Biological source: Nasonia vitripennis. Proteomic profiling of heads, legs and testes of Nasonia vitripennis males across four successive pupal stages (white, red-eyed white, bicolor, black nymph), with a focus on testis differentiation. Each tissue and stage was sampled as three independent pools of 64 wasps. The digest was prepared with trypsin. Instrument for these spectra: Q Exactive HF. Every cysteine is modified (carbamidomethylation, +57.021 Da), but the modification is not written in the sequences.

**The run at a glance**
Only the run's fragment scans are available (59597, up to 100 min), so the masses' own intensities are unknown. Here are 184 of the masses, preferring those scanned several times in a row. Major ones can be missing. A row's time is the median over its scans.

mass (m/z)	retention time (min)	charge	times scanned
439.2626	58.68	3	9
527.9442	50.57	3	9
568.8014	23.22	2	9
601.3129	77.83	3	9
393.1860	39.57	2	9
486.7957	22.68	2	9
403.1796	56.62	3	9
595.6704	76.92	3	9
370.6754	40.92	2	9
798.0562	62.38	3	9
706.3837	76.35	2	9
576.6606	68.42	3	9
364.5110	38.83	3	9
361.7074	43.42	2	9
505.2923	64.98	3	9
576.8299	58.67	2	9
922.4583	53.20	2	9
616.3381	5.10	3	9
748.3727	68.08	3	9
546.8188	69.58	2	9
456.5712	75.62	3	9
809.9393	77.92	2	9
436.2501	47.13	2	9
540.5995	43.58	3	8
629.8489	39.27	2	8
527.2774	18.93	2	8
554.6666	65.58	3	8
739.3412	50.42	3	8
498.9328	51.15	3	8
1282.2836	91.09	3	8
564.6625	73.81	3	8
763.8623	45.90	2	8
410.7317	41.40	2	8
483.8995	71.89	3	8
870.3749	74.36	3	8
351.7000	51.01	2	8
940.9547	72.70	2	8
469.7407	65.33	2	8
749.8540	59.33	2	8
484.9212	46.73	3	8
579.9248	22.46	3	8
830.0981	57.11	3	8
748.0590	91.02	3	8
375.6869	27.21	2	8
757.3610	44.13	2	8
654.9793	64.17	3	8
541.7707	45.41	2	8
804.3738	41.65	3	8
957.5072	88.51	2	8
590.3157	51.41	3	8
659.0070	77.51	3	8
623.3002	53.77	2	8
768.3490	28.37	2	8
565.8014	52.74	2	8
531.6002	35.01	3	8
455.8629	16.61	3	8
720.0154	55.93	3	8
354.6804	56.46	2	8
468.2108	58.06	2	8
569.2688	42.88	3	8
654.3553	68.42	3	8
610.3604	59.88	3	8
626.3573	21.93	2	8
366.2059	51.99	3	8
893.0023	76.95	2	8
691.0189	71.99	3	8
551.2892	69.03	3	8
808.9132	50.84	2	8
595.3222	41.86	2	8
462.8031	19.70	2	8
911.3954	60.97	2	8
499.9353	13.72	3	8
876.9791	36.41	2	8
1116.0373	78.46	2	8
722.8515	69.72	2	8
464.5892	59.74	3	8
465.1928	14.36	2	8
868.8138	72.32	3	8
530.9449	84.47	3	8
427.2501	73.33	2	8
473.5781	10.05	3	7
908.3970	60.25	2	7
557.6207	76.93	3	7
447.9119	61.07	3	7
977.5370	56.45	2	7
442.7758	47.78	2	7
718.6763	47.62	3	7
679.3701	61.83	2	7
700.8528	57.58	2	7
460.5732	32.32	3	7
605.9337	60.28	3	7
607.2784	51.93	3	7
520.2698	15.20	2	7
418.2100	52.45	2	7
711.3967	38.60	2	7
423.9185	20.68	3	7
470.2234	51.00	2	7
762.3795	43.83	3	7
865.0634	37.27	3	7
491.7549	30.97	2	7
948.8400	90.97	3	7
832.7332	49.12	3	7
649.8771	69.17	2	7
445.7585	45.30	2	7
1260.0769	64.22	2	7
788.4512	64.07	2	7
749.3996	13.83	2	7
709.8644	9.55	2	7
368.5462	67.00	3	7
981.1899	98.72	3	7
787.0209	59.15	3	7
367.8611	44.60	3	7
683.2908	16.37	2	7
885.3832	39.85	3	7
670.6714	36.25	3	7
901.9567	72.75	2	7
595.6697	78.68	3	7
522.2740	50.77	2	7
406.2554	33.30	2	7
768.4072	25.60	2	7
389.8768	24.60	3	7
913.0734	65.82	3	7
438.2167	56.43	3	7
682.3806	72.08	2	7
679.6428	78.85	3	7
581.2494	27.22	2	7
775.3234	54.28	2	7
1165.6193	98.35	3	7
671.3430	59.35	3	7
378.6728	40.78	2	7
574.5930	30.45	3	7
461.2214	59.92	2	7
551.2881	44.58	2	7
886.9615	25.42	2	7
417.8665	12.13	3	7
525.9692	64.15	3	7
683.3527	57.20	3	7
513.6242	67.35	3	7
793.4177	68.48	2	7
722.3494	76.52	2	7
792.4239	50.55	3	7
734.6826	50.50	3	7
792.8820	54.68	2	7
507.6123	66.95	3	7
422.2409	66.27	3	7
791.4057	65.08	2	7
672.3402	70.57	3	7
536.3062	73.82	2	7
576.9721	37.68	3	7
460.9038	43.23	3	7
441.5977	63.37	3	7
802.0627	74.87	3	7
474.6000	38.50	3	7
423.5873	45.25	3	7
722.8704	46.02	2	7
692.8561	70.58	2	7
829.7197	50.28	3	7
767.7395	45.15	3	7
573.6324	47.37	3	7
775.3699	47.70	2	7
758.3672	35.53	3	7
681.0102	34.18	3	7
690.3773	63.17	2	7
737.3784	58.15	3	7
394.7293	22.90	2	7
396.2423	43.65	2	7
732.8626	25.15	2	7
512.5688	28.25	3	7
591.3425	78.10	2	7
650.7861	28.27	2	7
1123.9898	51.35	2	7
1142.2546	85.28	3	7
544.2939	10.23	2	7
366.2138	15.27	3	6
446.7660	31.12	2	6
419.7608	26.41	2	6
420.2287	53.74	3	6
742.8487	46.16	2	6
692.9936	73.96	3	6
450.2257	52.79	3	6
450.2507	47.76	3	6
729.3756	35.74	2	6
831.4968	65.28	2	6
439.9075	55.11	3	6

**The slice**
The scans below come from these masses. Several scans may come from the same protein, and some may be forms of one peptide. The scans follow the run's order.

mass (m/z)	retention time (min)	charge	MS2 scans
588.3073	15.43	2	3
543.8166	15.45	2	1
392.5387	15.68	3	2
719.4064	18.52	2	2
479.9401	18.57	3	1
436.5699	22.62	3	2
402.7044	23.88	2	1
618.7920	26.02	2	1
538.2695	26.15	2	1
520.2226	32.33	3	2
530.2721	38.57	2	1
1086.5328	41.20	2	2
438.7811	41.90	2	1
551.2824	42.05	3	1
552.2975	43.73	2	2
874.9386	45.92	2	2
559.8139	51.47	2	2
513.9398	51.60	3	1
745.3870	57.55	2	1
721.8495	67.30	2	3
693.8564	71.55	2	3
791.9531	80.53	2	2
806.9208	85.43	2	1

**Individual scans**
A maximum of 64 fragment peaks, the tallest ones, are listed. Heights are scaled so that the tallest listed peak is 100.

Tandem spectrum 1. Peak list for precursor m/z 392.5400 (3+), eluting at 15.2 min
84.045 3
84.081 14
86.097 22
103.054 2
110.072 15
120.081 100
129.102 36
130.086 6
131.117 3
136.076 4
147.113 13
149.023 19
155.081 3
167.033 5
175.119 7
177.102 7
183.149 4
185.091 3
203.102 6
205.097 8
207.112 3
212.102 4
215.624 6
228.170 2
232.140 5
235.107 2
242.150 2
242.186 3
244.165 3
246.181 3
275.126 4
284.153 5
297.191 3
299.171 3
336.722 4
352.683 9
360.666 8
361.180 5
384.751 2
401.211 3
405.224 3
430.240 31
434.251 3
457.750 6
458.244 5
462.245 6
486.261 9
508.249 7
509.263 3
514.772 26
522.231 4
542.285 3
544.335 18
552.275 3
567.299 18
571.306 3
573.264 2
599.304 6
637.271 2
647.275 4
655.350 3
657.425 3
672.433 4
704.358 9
Sequence: FGGPIHHPTGR
Chance of being right: 99%
Close rivals: none
Matched peaks:
- imm. L/I, 86.097
- imm. H, 110.072
- imm. F, 120.081
- int(GP), 155.081
- y1, 175.119
- a2, 177.102
- b2, 205.097
- y4-NH3 2+, 207.112
- int(GGP), 212.102
- y4 2+, 215.624
- y2, 232.140
- int(HH), 275.126
- y5 2+, 284.153
- y6 2+, 352.683
- int(GPIH), 405.224
- y4, 430.240
- y8 2+, 457.750
- y9 2+, 486.261
- y10 2+, 514.772
- y5, 567.299
- y6, 704.358

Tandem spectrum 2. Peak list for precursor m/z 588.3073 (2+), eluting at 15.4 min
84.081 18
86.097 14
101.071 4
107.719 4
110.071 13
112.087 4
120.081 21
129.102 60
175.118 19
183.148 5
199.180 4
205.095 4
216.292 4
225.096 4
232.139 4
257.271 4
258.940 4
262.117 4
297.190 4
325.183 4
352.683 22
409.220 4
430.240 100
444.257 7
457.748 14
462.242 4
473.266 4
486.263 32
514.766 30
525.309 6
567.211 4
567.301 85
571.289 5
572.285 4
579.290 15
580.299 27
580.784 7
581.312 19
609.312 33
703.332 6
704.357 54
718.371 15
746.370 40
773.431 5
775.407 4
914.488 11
The same neutral mass as scan 1, in a different charge state and at about the same time. Shared peaks include scan 1's y2, y4, y5, y6, y6 2+, y8 2+, y9 2+ and y10 2+.
Sequence: FGGPIHHPTGR
Chance of being right: 99%
Close rivals: none
Matched peaks:
- imm. L/I, 86.097
- imm. H, 110.071
- imm. R-NH3, 112.087
- imm. F, 120.081
- y1, 175.118
- b2, 205.095
- y2, 232.139
- b3, 262.117
- int(GGPI), 325.183
- y6 2+, 352.683
- y7 2+, 409.220
- y4, 430.240
- y8 2+, 457.748
- y9 2+, 486.263
- y10 2+, 514.766
- y5, 567.301
- b6, 609.312
- y6, 704.357
- a7, 718.371
- b7, 746.370
- y8, 914.488

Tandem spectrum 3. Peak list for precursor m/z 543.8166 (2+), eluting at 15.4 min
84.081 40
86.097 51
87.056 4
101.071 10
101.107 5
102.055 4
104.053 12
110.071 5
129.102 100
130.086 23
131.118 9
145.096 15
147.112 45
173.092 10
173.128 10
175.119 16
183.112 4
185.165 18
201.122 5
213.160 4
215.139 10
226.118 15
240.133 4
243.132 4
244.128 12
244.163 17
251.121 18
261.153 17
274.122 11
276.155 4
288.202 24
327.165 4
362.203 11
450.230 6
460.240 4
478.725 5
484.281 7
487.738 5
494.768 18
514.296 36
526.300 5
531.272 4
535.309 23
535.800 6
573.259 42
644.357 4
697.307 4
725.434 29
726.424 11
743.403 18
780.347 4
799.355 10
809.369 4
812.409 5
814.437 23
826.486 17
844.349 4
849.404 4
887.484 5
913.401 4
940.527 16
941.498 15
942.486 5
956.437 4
Sequence: VIRDLQTNK
Chance of being right: 99%
Close rivals: none
Matched peaks:
- imm. K-NH3, 84.081
- imm. L/I, 86.097
- imm. N, 87.056
- imm. Q, 101.071
- imm. K, 101.107
- y1-H2O, 129.102
- y1-NH3, 130.086
- y1, 147.112
- a2, 185.165
- b2, 213.160
- y2-NH3, 244.128
- y2, 261.153
- y3, 362.203
- b4, 484.281
- parent-NH3 2+, 535.309
- b6, 725.434
- b7, 826.486
- b8, 940.527
Probably mixed in: VTDKLASPEK (2+), giving b2 201.122, y2 276.155, y4 460.240, y6 644.357, y8 887.484, b9 941.498

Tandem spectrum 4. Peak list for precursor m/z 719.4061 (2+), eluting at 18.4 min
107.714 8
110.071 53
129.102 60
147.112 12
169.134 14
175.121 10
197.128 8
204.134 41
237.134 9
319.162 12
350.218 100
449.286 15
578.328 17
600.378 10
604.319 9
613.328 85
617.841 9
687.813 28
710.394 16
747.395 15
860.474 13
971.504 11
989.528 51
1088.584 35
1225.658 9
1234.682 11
Sequence: VLHVELGKDKDGK
Chance of being right: 99%
Close rivals: none
Matched peaks:
- imm. H, 110.071
- y1-H2O, 129.102
- y1, 147.112
- y2, 204.134
- int(HV), 237.134
- y3, 319.162
- b3, 350.218
- b4, 449.286
- b5, 578.328
- y11-H2O 2+, 604.319
- y11 2+, 613.328
- b11 2+, 617.841
- parent-H2O 2+, 710.394
- y7, 747.395
- y8, 860.474
- y9-H2O, 971.504
- y9, 989.528
- y10, 1088.584
- y11, 1225.658
- b11, 1234.682

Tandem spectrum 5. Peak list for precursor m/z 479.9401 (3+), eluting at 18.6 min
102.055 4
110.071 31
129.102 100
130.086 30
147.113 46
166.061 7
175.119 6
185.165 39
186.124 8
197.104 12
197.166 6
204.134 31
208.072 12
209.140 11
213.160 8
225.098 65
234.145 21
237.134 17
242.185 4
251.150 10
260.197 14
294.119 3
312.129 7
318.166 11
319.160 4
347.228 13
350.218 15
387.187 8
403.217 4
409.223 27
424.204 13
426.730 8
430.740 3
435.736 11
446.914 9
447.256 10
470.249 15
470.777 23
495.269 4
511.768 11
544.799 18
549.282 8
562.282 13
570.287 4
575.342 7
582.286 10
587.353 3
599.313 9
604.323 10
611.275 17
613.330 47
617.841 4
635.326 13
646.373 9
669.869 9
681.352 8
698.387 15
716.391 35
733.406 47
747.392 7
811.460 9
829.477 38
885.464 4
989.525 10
Same neutral mass as scan 4, at another charge and at about the same time. The peaks in common include that scan's b3, b11 2+, y1, y2, y3, y7, y9 and y11 2+.
Sequence: VLHVELGKDKDGK
Chance of being right: 99%
Close rivals: none
Matched peaks:
- imm. E, 102.055
- imm. H, 110.071
- y1-H2O, 129.102
- y1-NH3, 130.086
- y1, 147.113
- a2, 185.165
- y2-H2O, 186.124
- y2, 204.134
- b2, 213.160
- y3, 319.160
- b3, 350.218
- y11 3+, 409.223
- y8 2+, 430.740
- y12 3+, 446.914
- y4, 447.256
- y9 2+, 495.269
- y10 2+, 544.799
- y5, 562.282
- y11-H2O 2+, 604.323
- y11 2+, 613.330
- b11 2+, 617.841
- y12 2+, 669.869
- y7, 747.392
- y9, 989.525
Probably mixed in: SHSALDISK (2+), giving b2 225.098, y2 234.145, b3 312.129, y3 347.228, y5 575.342, b6 611.275, y6 646.373, y7 733.406

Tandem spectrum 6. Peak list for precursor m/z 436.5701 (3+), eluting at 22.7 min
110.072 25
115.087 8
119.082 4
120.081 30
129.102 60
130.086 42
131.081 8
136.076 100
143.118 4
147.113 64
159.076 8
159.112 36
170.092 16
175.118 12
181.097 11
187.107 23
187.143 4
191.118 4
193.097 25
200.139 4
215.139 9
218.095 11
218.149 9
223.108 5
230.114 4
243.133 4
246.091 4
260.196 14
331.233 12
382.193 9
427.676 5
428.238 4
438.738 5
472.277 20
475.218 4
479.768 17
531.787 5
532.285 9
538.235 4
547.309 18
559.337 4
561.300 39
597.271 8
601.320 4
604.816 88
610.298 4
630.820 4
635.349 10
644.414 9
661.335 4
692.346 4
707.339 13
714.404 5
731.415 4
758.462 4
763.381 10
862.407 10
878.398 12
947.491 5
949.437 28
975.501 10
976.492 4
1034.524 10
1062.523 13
Sequence: VSYARPSSEAIK
Chance of being right: 99%
Close rivals: none
Matched peaks:
- y1-H2O, 129.102
- y1-NH3, 130.086
- imm. Y, 136.076
- y1, 147.113
- a2, 159.112
- b2, 187.107
- y2, 260.196
- y3, 331.233
- y9 2+, 479.768
- y5, 547.309
- y10 2+, 561.300
- y11 2+, 604.816

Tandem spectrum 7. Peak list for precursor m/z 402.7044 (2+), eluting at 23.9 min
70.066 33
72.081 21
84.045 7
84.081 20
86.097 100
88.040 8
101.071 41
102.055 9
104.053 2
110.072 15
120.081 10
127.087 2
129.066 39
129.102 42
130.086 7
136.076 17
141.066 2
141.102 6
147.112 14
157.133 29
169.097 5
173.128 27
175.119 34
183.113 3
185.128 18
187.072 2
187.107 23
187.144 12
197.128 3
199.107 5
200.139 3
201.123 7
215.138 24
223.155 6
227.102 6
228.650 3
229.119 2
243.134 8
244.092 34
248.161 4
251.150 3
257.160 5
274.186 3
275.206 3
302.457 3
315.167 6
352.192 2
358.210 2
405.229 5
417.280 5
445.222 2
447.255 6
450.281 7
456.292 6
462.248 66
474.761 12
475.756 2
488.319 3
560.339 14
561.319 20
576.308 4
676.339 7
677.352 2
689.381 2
Sequence: GADVGMVR
Chance of being right: 99%
Close rivals: none
Matched peaks:
- imm. V, 72.081
- imm. D, 88.040
- a2, 101.071
- imm. M, 104.053
- b2, 129.066
- y1, 175.119
- b3, 244.092
- y2-NH3, 257.160
- y2, 274.186
- y3, 405.229
- y4-NH3, 445.222
- y4, 462.248
- y5, 561.319
- y6, 676.339

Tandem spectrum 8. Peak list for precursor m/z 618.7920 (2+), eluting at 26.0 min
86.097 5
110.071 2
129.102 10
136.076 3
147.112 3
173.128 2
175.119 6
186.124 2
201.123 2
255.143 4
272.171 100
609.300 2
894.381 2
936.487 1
Sequence: ITQELTDECK
Chance of being right: 60%
Close rivals: none
Matched peaks:
- imm. L/I, 86.097
- y1-H2O, 129.102
- y1, 147.112
- y7, 894.381

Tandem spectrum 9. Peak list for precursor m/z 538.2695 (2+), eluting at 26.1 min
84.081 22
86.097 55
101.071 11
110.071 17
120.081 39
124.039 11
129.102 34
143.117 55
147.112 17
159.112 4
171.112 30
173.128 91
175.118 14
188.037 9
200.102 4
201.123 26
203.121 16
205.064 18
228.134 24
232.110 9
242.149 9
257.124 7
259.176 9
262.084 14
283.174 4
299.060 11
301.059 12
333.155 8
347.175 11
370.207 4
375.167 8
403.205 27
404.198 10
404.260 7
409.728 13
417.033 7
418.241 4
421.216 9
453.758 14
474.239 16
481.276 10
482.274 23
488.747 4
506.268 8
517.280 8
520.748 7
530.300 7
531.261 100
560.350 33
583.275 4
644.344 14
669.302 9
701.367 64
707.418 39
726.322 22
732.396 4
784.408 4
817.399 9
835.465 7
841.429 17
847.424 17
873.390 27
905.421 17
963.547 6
Sequence: GIGM(+15.99)GLGAGGNR
Chance of being right: 99%
Close rivals: none
Matched peaks:
- imm. L/I, 86.097
- a2, 143.117
- b2, 171.112
- y1, 175.118
- b3, 228.134
- int(GM(+15.99)G), 262.084
- a4, 347.175
- b4, 375.167
- y4, 403.205
- y5, 474.239
- b6-CH4SO, 481.276
- parent-CH4SO 2+, 506.268
- y6, 531.261
- y7, 644.344
- y8, 701.367
- y9-CH4SO, 784.408
- y10-CH4SO, 841.429
- y10, 905.421
Probably mixed in: LGAQFGVTRK (2+), giving y1 147.112, b3 242.149, b4 370.207, y3 404.260, y5 560.350, y6 707.418

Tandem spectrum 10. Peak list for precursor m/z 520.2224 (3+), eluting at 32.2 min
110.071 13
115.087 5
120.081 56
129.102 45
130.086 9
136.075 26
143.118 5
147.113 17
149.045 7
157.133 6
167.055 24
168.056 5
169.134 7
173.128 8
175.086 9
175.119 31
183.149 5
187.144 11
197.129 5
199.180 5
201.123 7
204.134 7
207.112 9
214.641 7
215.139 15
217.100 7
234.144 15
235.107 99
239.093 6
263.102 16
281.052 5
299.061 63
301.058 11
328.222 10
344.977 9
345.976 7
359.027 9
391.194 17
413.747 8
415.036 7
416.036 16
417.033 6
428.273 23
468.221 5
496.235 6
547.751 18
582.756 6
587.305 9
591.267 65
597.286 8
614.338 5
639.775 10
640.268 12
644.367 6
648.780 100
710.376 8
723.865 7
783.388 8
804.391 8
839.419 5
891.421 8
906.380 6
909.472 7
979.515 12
Sequence: DFDSGFNRNDSER
Chance of being right: 90%
Close rivals: none
Matched peaks:
- imm. F, 120.081
- y1, 175.119
- a2, 235.107
- b2, 263.102
- y3, 391.194
- y9 2+, 547.751
- y10-NH3 2+, 582.756
- y10 2+, 591.267
- y11-H2O 2+, 639.775
- y11-NH3 2+, 640.268
- y11 2+, 648.780

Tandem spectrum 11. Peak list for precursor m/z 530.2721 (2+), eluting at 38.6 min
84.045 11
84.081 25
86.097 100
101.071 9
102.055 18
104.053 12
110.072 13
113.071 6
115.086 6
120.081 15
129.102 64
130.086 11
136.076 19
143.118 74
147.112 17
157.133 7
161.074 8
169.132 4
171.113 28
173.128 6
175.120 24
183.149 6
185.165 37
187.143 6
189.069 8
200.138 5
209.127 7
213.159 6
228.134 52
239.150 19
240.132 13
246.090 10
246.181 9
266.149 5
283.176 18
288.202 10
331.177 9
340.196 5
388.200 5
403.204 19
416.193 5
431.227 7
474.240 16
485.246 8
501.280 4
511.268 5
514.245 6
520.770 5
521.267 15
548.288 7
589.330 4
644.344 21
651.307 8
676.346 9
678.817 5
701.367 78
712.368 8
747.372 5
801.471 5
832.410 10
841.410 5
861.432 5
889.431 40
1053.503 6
Compared with scan 9, this peptide measures about 15.99 Da lighter. The peaks in common include scan 9's b2, b3, y1, y4, y5, y7 and y8. Moved by the same mass: scan 9's y10 to 889.431.
Sequence: GIGMGLGAGGNR
Chance of being right: 99%
Close rivals: none
Matched peaks:
- imm. L/I, 86.097
- imm. M, 104.053
- a2, 143.118
- int(GM-CO), 161.074
- b2, 171.113
- y1, 175.120
- int(GM), 189.069
- a3, 200.138
- b3, 228.134
- int(GMG), 246.090
- a5, 388.200
- y4, 403.204
- b5, 416.193
- y5, 474.240
- b6-H2O, 511.268
- parent-H2O 2+, 521.267
- y7, 644.344
- y8, 701.367
- y9, 832.410
- y10, 889.431

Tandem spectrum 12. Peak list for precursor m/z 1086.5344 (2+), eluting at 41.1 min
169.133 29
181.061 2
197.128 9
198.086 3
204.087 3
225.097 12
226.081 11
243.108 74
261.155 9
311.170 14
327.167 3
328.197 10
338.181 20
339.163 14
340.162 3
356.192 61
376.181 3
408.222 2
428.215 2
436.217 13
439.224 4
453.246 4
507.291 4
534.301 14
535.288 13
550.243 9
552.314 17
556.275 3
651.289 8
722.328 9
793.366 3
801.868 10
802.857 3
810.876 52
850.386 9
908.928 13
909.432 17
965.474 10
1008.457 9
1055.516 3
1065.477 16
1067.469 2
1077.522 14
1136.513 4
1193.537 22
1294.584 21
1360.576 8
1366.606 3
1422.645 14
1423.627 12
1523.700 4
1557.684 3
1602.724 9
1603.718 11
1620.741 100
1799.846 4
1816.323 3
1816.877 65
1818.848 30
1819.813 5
Sequence: QNIPVPTGATGAGGTGAATSSDNK
Chance of being right: 99%
Close rivals: none
Matched peaks:
- int(PV-CO), 169.133
- int(PV), 197.128
- b2-H2O, 225.097
- b2-NH3, 226.081
- b2, 243.108
- y2, 261.155
- int(PTGA), 327.167
- a3, 328.197
- b3-H2O, 338.181
- b3-NH3, 339.163
- b3, 356.192
- y3, 376.181
- int(PTGAT), 428.215
- b4-NH3, 436.217
- b4, 453.246
- b5-H2O, 534.301
- b5-NH3, 535.288
- y5, 550.243
- b5, 552.314
- y6, 651.289
- y7, 722.328
- y8, 793.366
- y19-H2O 2+, 801.868
- y19 2+, 810.876
- y9, 850.386
- y21 2+, 908.928
- y21 2+ M+1, 909.432
- y22 2+, 965.474
- y11, 1008.457
- y12, 1065.477
- parent-H2O 2+, 1077.522
- y13, 1136.513
- y14, 1193.537
- y15, 1294.584
- y17, 1422.645
- y18, 1523.700
- y19-H2O, 1602.724
- y19-NH3, 1603.718
- y19, 1620.741
- y21-NH3, 1799.846
- y21, 1816.877

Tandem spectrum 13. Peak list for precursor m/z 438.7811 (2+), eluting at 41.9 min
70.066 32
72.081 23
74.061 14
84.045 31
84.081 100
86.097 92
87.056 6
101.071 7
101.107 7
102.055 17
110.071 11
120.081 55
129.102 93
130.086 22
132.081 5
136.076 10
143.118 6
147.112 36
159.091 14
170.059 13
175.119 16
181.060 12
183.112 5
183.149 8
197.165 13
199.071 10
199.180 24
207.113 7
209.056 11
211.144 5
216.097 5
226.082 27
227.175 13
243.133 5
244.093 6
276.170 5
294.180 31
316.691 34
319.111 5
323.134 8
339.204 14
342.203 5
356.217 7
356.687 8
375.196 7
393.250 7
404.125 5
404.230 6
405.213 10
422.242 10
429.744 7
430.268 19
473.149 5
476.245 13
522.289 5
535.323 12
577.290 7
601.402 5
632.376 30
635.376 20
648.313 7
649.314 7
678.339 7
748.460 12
Sequence: KLLEVFK
Chance of being right: 99%
Close rivals: none
Matched peaks:
- imm. V, 72.081
- imm. E-H2O, 84.045
- imm. K-NH3, 84.081
- imm. L/I, 86.097
- a1, 101.107
- imm. E, 102.055
- imm. F, 120.081
- y1-H2O, 129.102
- y1-NH3, 130.086
- y1, 147.112
- y2-H2O, 276.170
- y2, 294.180
- int(LEV), 342.203
- int(LLE), 356.217
- y3, 393.250
- parent-NH3 2+, 430.268
- y4, 522.289
- y5, 635.376
- y6, 748.460

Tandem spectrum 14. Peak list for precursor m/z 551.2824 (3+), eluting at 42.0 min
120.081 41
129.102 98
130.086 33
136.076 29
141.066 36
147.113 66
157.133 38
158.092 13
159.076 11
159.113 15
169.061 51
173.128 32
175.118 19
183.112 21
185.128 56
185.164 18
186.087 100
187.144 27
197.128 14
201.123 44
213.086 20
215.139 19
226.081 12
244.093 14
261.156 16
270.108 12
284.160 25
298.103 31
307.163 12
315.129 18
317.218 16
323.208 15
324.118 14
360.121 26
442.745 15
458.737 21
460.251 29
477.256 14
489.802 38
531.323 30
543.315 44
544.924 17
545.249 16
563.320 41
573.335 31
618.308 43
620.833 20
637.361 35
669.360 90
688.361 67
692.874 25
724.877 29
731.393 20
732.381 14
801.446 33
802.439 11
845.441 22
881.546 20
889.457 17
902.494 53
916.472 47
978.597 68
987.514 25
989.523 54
Sequence: ANEPDM(+15.99)PPKLPEGLK
Chance of being right: 99%
Close rivals: none
Matched peaks:
- y1-H2O, 129.102
- y1-NH3, 130.086
- y1, 147.113
- a2, 158.092
- y3 2+, 159.113
- b2-NH3, 169.061
- b2, 186.087
- b3-NH3, 298.103
- b3, 315.129
- y3, 317.218
- int(PPK), 323.208
- int(PDM(+15.99)), 360.121
- y9 2+, 489.802
- y10-CH4SO 2+, 531.323
- y5, 543.315
- y10 2+, 563.320
- y11 2+, 620.833
- y12-CH4SO 2+, 637.361
- y12 2+, 669.360
- y13-H2O 2+, 724.877
- y8, 881.546
- y9, 978.597
Probably mixed in: ISTLDLAQNK (2+), giving b2 201.123, y2 261.156, y4 460.251, y5 573.335, y6 688.361, y7 801.446, y8 902.494, y9 989.523

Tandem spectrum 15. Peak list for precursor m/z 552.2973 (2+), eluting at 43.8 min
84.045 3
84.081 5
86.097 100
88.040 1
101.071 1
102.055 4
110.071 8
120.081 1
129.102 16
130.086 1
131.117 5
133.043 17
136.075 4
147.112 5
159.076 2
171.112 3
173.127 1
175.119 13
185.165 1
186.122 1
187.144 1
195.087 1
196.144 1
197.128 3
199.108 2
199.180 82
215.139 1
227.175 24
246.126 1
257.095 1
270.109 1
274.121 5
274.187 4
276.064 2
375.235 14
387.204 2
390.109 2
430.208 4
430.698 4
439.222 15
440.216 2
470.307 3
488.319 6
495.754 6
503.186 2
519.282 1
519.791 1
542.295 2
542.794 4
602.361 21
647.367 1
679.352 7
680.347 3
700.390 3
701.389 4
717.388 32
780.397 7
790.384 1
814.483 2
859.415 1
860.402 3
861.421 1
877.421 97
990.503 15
Sequence: ILCDNITVR
Chance of being right: 99%
Close rivals: none
Matched peaks:
- imm. L/I, 86.097
- imm. D, 88.040
- imm. C(cam), 133.043
- y1, 175.119
- int(IT-CO), 187.144
- int(IT-H2O), 197.128
- a2, 199.180
- int(IT), 215.139
- b2, 227.175
- int(LC-CO), 246.126
- int(LC), 274.121
- y2, 274.187
- int(CD), 276.064
- y3, 375.235
- b3, 387.204
- int(CDN), 390.109
- y7-H2O 2+, 430.208
- y7-NH3 2+, 430.698
- y4-H2O, 470.307
- y4, 488.319
- y8 2+, 495.754
- y5, 602.361
- y6, 717.388
- y7-H2O, 859.415
- y7, 877.421
- y8, 990.503

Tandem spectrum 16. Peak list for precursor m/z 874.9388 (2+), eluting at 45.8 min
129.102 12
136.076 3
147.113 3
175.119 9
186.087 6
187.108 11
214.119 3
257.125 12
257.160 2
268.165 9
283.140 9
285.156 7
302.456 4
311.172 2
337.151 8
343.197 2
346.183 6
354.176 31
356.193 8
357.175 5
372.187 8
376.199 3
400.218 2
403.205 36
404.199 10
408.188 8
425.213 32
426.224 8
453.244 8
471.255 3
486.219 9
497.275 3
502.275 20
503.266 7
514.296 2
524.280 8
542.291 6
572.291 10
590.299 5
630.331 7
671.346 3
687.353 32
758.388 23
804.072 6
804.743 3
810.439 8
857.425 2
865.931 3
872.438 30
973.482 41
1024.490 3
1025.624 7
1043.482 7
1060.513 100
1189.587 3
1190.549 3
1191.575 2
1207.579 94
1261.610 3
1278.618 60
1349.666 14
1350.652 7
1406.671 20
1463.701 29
Sequence: VSVGGAAFSTNAGQVGGNR
Chance of being right: 99%
Close rivals: none
Matched peaks:
- y1, 175.119
- int(NA), 186.087
- b2, 187.108
- int(VGG), 214.119
- int(AGQ), 257.125
- b3-H2O, 268.165
- int(GQV), 285.156
- b4, 343.197
- y3, 346.183
- int(AGQV), 356.193
- b5, 400.218
- y4, 403.205
- b6-H2O, 453.244
- b6, 471.255
- y5, 502.275
- a7, 514.296
- b7-H2O, 524.280
- b7, 542.291
- y6, 630.331
- b8-H2O, 671.346
- y7, 687.353
- y8, 758.388
- parent-H2O 2+, 865.931
- y9, 872.438
- y10, 973.482
- y11-NH3, 1043.482
- y11, 1060.513
- y12-NH3, 1190.549
- y12, 1207.579
- y13, 1278.618
- y14, 1349.666
- y15, 1406.671
- y16, 1463.701

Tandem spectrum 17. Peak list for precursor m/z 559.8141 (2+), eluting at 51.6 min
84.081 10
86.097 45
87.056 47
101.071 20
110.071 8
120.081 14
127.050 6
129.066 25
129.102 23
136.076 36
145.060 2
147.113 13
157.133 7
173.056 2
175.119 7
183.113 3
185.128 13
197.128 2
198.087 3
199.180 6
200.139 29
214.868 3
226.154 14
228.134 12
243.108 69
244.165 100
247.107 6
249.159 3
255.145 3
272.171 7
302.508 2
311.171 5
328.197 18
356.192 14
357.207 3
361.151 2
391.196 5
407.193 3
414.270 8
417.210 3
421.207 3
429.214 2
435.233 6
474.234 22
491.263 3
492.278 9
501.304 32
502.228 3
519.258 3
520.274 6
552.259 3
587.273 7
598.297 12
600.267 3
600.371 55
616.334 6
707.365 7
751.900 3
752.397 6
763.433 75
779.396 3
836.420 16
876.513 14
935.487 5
Sequence: GANLYVSGLPK
Chance of being right: 99%
Close rivals: none
Matched peaks:
- imm. K-NH3, 84.081
- imm. L/I, 86.097
- imm. N, 87.056
- a2, 101.071
- int(SG-H2O), 127.050
- b2, 129.066
- y1-H2O, 129.102
- imm. Y, 136.076
- int(SG), 145.060
- y1, 147.113
- int(NL-CO), 200.139
- y2-H2O, 226.154
- int(NL), 228.134
- b3, 243.108
- y2, 244.165
- a4, 328.197
- b4, 356.192
- int(NLY), 391.196
- int(YVSG), 407.193
- y4, 414.270
- a5, 491.263
- y5, 501.304
- b5-NH3, 502.228
- b5, 519.258
- y6, 600.371
- y7, 763.433
- y8, 876.513

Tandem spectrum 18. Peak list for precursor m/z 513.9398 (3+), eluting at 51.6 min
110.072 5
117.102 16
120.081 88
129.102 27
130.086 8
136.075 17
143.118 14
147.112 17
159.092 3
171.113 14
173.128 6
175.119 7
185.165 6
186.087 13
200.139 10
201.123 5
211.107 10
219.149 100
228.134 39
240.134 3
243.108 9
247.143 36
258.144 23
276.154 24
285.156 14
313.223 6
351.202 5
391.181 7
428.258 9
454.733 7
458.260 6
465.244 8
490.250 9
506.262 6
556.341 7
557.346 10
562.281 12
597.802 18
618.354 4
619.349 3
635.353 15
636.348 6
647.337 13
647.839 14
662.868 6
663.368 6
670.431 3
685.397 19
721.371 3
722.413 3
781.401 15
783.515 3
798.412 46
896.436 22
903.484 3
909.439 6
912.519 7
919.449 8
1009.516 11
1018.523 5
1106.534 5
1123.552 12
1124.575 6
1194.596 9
Sequence: VFVANLDYKVDEK
Chance of being right: 99%
Close rivals: none
Matched peaks:
- imm. F, 120.081
- y1-H2O, 129.102
- y1-NH3, 130.086
- imm. Y, 136.075
- int(VA-CO), 143.118
- y1, 147.112
- int(VA), 171.113
- int(AN), 186.087
- a2, 219.149
- b2, 247.143
- y2-H2O, 258.144
- y2, 276.154
- int(VAN), 285.156
- y3, 391.181
- y4, 490.250
- int(DYKV), 506.262
- y9 2+, 562.281
- y10 2+, 597.802
- y11 2+, 647.337
- y11 2+ M+1, 647.839
- y6, 781.401
- y7, 896.436
- y8, 1009.516
- y9-NH3, 1106.534
- y9, 1123.552
- y10, 1194.596
Probably mixed in: VQYGLNFGK (2+), giving b2 228.134, y3 351.202, y4 465.244, y6 635.353, y7 798.412

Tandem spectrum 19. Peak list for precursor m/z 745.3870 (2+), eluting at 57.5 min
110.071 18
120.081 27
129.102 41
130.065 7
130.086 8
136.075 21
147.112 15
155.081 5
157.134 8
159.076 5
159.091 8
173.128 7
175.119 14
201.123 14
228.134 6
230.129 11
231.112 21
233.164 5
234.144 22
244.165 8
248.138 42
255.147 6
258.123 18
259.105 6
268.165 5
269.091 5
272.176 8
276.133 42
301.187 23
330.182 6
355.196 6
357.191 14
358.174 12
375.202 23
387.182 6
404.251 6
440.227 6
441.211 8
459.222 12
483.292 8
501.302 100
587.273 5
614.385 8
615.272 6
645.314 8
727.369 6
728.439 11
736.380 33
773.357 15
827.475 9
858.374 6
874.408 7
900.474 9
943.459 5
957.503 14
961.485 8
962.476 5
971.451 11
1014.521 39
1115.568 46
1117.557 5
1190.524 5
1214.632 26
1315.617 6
Sequence: QFVTGGGDNLPGLSK
Chance of being right: 99%
Close rivals: none
Matched peaks:
- imm. F, 120.081
- y1-H2O, 129.102
- y1-NH3, 130.086
- y1, 147.112
- int(PG), 155.081
- int(TG), 159.076
- int(VT-CO), 173.128
- int(VT), 201.123
- int(NL), 228.134
- y2, 234.144
- a2, 248.138
- b2-H2O, 258.123
- b2-NH3, 259.105
- int(LPG), 268.165
- b2, 276.133
- int(PGLS), 355.196
- b3-H2O, 357.191
- b3-NH3, 358.174
- b3, 375.202
- y4, 404.251
- b4-NH3, 459.222
- y5-H2O, 483.292
- y5, 501.302
- y6, 614.385
- parent-H2O 2+, 736.380
- b9-H2O, 858.374
- y9, 900.474
- y10, 957.503
- b10-H2O, 971.451
- y11, 1014.521
- y12, 1115.568
- y13, 1214.632

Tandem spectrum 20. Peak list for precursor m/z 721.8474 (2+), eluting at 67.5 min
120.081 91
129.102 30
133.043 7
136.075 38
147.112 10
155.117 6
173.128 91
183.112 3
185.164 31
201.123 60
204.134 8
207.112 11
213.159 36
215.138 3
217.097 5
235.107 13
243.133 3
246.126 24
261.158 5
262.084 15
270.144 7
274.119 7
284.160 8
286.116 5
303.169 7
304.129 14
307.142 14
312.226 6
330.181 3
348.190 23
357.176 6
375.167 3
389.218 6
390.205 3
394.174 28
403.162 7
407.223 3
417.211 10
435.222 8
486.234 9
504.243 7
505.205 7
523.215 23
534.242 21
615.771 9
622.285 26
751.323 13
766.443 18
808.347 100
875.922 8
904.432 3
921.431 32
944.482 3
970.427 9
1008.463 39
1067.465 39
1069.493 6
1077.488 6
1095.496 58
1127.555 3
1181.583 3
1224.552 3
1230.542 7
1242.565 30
Sequence: SLFSSIGEVESCK
Chance of being right: 99%
Close rivals: none
Matched peaks:
- imm. F, 120.081
- y1-H2O, 129.102
- imm. C(cam), 133.043
- y1, 147.112
- a2, 173.128
- b2-H2O, 183.112
- b2, 201.123
- int(FS-CO), 207.112
- int(FS-H2O), 217.097
- int(FS), 235.107
- int(LF), 261.158
- y2, 307.142
- b3-H2O, 330.181
- b3, 348.190
- y3, 394.174
- b4-H2O, 417.211
- b4, 435.222
- b5-H2O, 504.243
- y4-H2O, 505.205
- y4, 523.215
- y5, 622.285
- y6, 751.323
- y7, 808.347
- y8, 921.431
- y9, 1008.463
- y10-H2O, 1077.488
- y10, 1095.496
- y11-H2O, 1224.552
- y11, 1242.565

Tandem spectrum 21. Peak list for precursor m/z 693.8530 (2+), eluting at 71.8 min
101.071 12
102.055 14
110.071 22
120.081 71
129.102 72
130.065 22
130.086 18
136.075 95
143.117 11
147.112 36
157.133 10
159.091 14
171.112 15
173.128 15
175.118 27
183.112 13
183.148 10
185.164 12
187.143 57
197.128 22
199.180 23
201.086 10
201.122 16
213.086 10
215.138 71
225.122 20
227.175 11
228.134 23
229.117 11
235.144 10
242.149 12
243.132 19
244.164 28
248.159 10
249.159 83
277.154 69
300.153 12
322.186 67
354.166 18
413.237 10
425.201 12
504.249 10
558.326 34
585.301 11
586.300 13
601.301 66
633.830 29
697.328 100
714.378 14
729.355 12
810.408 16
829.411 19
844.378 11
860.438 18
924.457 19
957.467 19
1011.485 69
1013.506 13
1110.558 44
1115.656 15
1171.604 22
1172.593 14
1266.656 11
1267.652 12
Sequence: IYVSNIPYDFR
Chance of being right: 99%
Close rivals: none
Matched peaks:
- imm. F, 120.081
- imm. Y, 136.075
- y1, 175.118
- a2, 249.159
- b2, 277.154
- y2, 322.186
- y5, 697.328
- y6, 810.408
- y7, 924.457
- y8, 1011.485
- y9, 1110.558
Probably mixed in: EIEALDLPPMEK (2+), giving y1 147.112, b2 243.132, y4 504.249, y5 601.301, y6 714.378, y7 829.411

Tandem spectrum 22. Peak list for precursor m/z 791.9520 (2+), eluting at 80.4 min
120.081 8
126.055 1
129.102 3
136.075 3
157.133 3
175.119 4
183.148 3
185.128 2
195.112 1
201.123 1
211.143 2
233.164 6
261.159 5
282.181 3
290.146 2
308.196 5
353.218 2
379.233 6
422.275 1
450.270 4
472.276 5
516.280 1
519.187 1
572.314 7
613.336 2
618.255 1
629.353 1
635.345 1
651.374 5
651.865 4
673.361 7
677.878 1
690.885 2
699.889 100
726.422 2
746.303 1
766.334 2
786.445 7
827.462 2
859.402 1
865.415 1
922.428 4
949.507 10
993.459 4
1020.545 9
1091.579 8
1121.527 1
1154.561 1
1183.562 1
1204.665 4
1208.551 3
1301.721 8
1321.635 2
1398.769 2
Sequence: AIPPLAAYLTPQATR
Chance of being right: 99%
Close rivals: none
Matched peaks:
- imm. Y, 136.075
- a2, 157.133
- y1, 175.119
- int(IP-CO), 183.148
- b2, 185.128
- int(PP), 195.112
- int(IP), 211.143
- b3, 282.181
- int(IPP), 308.196
- int(PLAA), 353.218
- b4, 379.233
- int(PPLAA), 450.270
- int(PLAAY), 516.280
- y5, 572.314
- int(PPLAAY), 613.336
- y6, 673.361
- y13-H2O 2+, 690.885
- y13 2+, 699.889
- y7, 786.445
- y8, 949.507
- y9, 1020.545
- y10, 1091.579
- y11, 1204.665
- y12, 1301.721
- y13, 1398.769

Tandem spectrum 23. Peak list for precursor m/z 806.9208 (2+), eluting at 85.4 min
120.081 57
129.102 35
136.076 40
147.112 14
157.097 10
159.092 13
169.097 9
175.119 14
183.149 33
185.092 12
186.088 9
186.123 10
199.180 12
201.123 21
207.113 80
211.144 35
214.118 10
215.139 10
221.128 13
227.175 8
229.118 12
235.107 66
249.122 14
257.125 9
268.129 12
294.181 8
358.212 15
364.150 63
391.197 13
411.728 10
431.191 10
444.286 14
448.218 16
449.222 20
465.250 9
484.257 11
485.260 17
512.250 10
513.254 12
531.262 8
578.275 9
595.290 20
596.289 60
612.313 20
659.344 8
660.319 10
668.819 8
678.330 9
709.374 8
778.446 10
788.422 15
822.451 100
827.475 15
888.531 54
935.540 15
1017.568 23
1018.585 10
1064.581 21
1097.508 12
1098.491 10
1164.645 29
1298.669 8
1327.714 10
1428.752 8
Sequence: SPTYFEPLLNYLR
Chance of being right: 99%
Close rivals: none
Matched peaks:
- imm. F, 120.081
- imm. Y, 136.076
- a2, 157.097
- y1, 175.119
- b2, 185.092
- b3-H2O, 268.129
- int(LNY), 391.197
- b4-H2O, 431.191
- y7, 888.531
- y8, 1017.568
- y9, 1164.645
- y10, 1327.714
- y11, 1428.752

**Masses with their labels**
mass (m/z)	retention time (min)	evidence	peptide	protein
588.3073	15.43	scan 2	FGGPIHHPTGR	RRM domain-containing protein (A0A7M7PZF6)
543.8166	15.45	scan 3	VIRDLQTNK	RRM domain-containing protein (A0A7M7PZF6)
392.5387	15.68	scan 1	FGGPIHHPTGR	RRM domain-containing protein (A0A7M7PZF6)
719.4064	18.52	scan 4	VLHVELGKDKDGK	RRM domain-containing protein (A0A7M7Q717)
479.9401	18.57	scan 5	VLHVELGKDKDGK	RRM domain-containing protein (A0A7M7Q717)
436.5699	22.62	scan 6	VSYARPSSEAIK	RRM domain-containing protein (A0A7M7PZF6)
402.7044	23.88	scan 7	GADVGMVR	RRM domain-containing protein (A0A7M7Q717)
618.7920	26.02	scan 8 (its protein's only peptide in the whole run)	ITQELTDECK (uncertain)	INTS8 TPR repeats domain-containing protein (A0A7M7QC08), if the peptide is right (rests on one peptide)
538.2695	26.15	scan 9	GIGM(+15.99)GLGAGGNR	RRM domain-containing protein (A0A7M7Q717)
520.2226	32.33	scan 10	DFDSGFNRNDSER	RRM domain-containing protein (A0A7M7Q717)
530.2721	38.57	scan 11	GIGMGLGAGGNR	RRM domain-containing protein (A0A7M7Q717)
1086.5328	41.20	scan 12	QNIPVPTGATGAGGTGAATSSDNK	RRM domain-containing protein (A0A7M7Q717)
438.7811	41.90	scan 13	KLLEVFK	RRM domain-containing protein (A0A7M7Q717)
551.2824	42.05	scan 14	ANEPDM(+15.99)PPKLPEGLK	RRM domain-containing protein (A0A7M7Q717)
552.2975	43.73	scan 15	ILCDNITVR	RRM domain-containing protein (A0A7M7PZF6)
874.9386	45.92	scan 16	VSVGGAAFSTNAGQVGGNR	RRM domain-containing protein (A0A7M7Q717)
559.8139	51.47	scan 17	GANLYVSGLPK	RRM domain-containing protein (A0A7M7PZF6)
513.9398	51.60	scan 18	VFVANLDYKVDEK	RRM domain-containing protein (A0A7M7Q717)
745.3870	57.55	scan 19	QFVTGGGDNLPGLSK	RRM domain-containing protein (A0A7M7PZF6)
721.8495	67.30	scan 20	SLFSSIGEVESCK	RRM domain-containing protein (A0A7M7PZF6)
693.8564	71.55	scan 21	IYVSNIPYDFR	RRM domain-containing protein (A0A7M7Q717)
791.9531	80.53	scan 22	AIPPLAAYLTPQATR	RRM domain-containing protein (A0A7M7PZF6)
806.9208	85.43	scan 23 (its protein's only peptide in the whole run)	SPTYFEPLLNYLR	BTB/POZ domain-containing protein KCTD9 (A0A7M7G816) (rests on one peptide)

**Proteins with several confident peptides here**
- Scans 1, 2, 3, 6, 15, 17, 19, 20 and 22: 8 peptides of RRM domain-containing protein (A0A7M7PZF6). These scans cover residues 64-76, 122-144, 166-189, 235-249, 251-261 and 342-350 of its 394 residues.
- Scans 4, 5, 7, 9, 10, 11, 12, 13, 14, 16, 18 and 21: 10 peptides of RRM domain-containing protein (A0A7M7Q717). These scans cover residues 62-72, 172-195, 220-239, 244-256, 295-321, 463-494 and 538-545 of its 574 residues.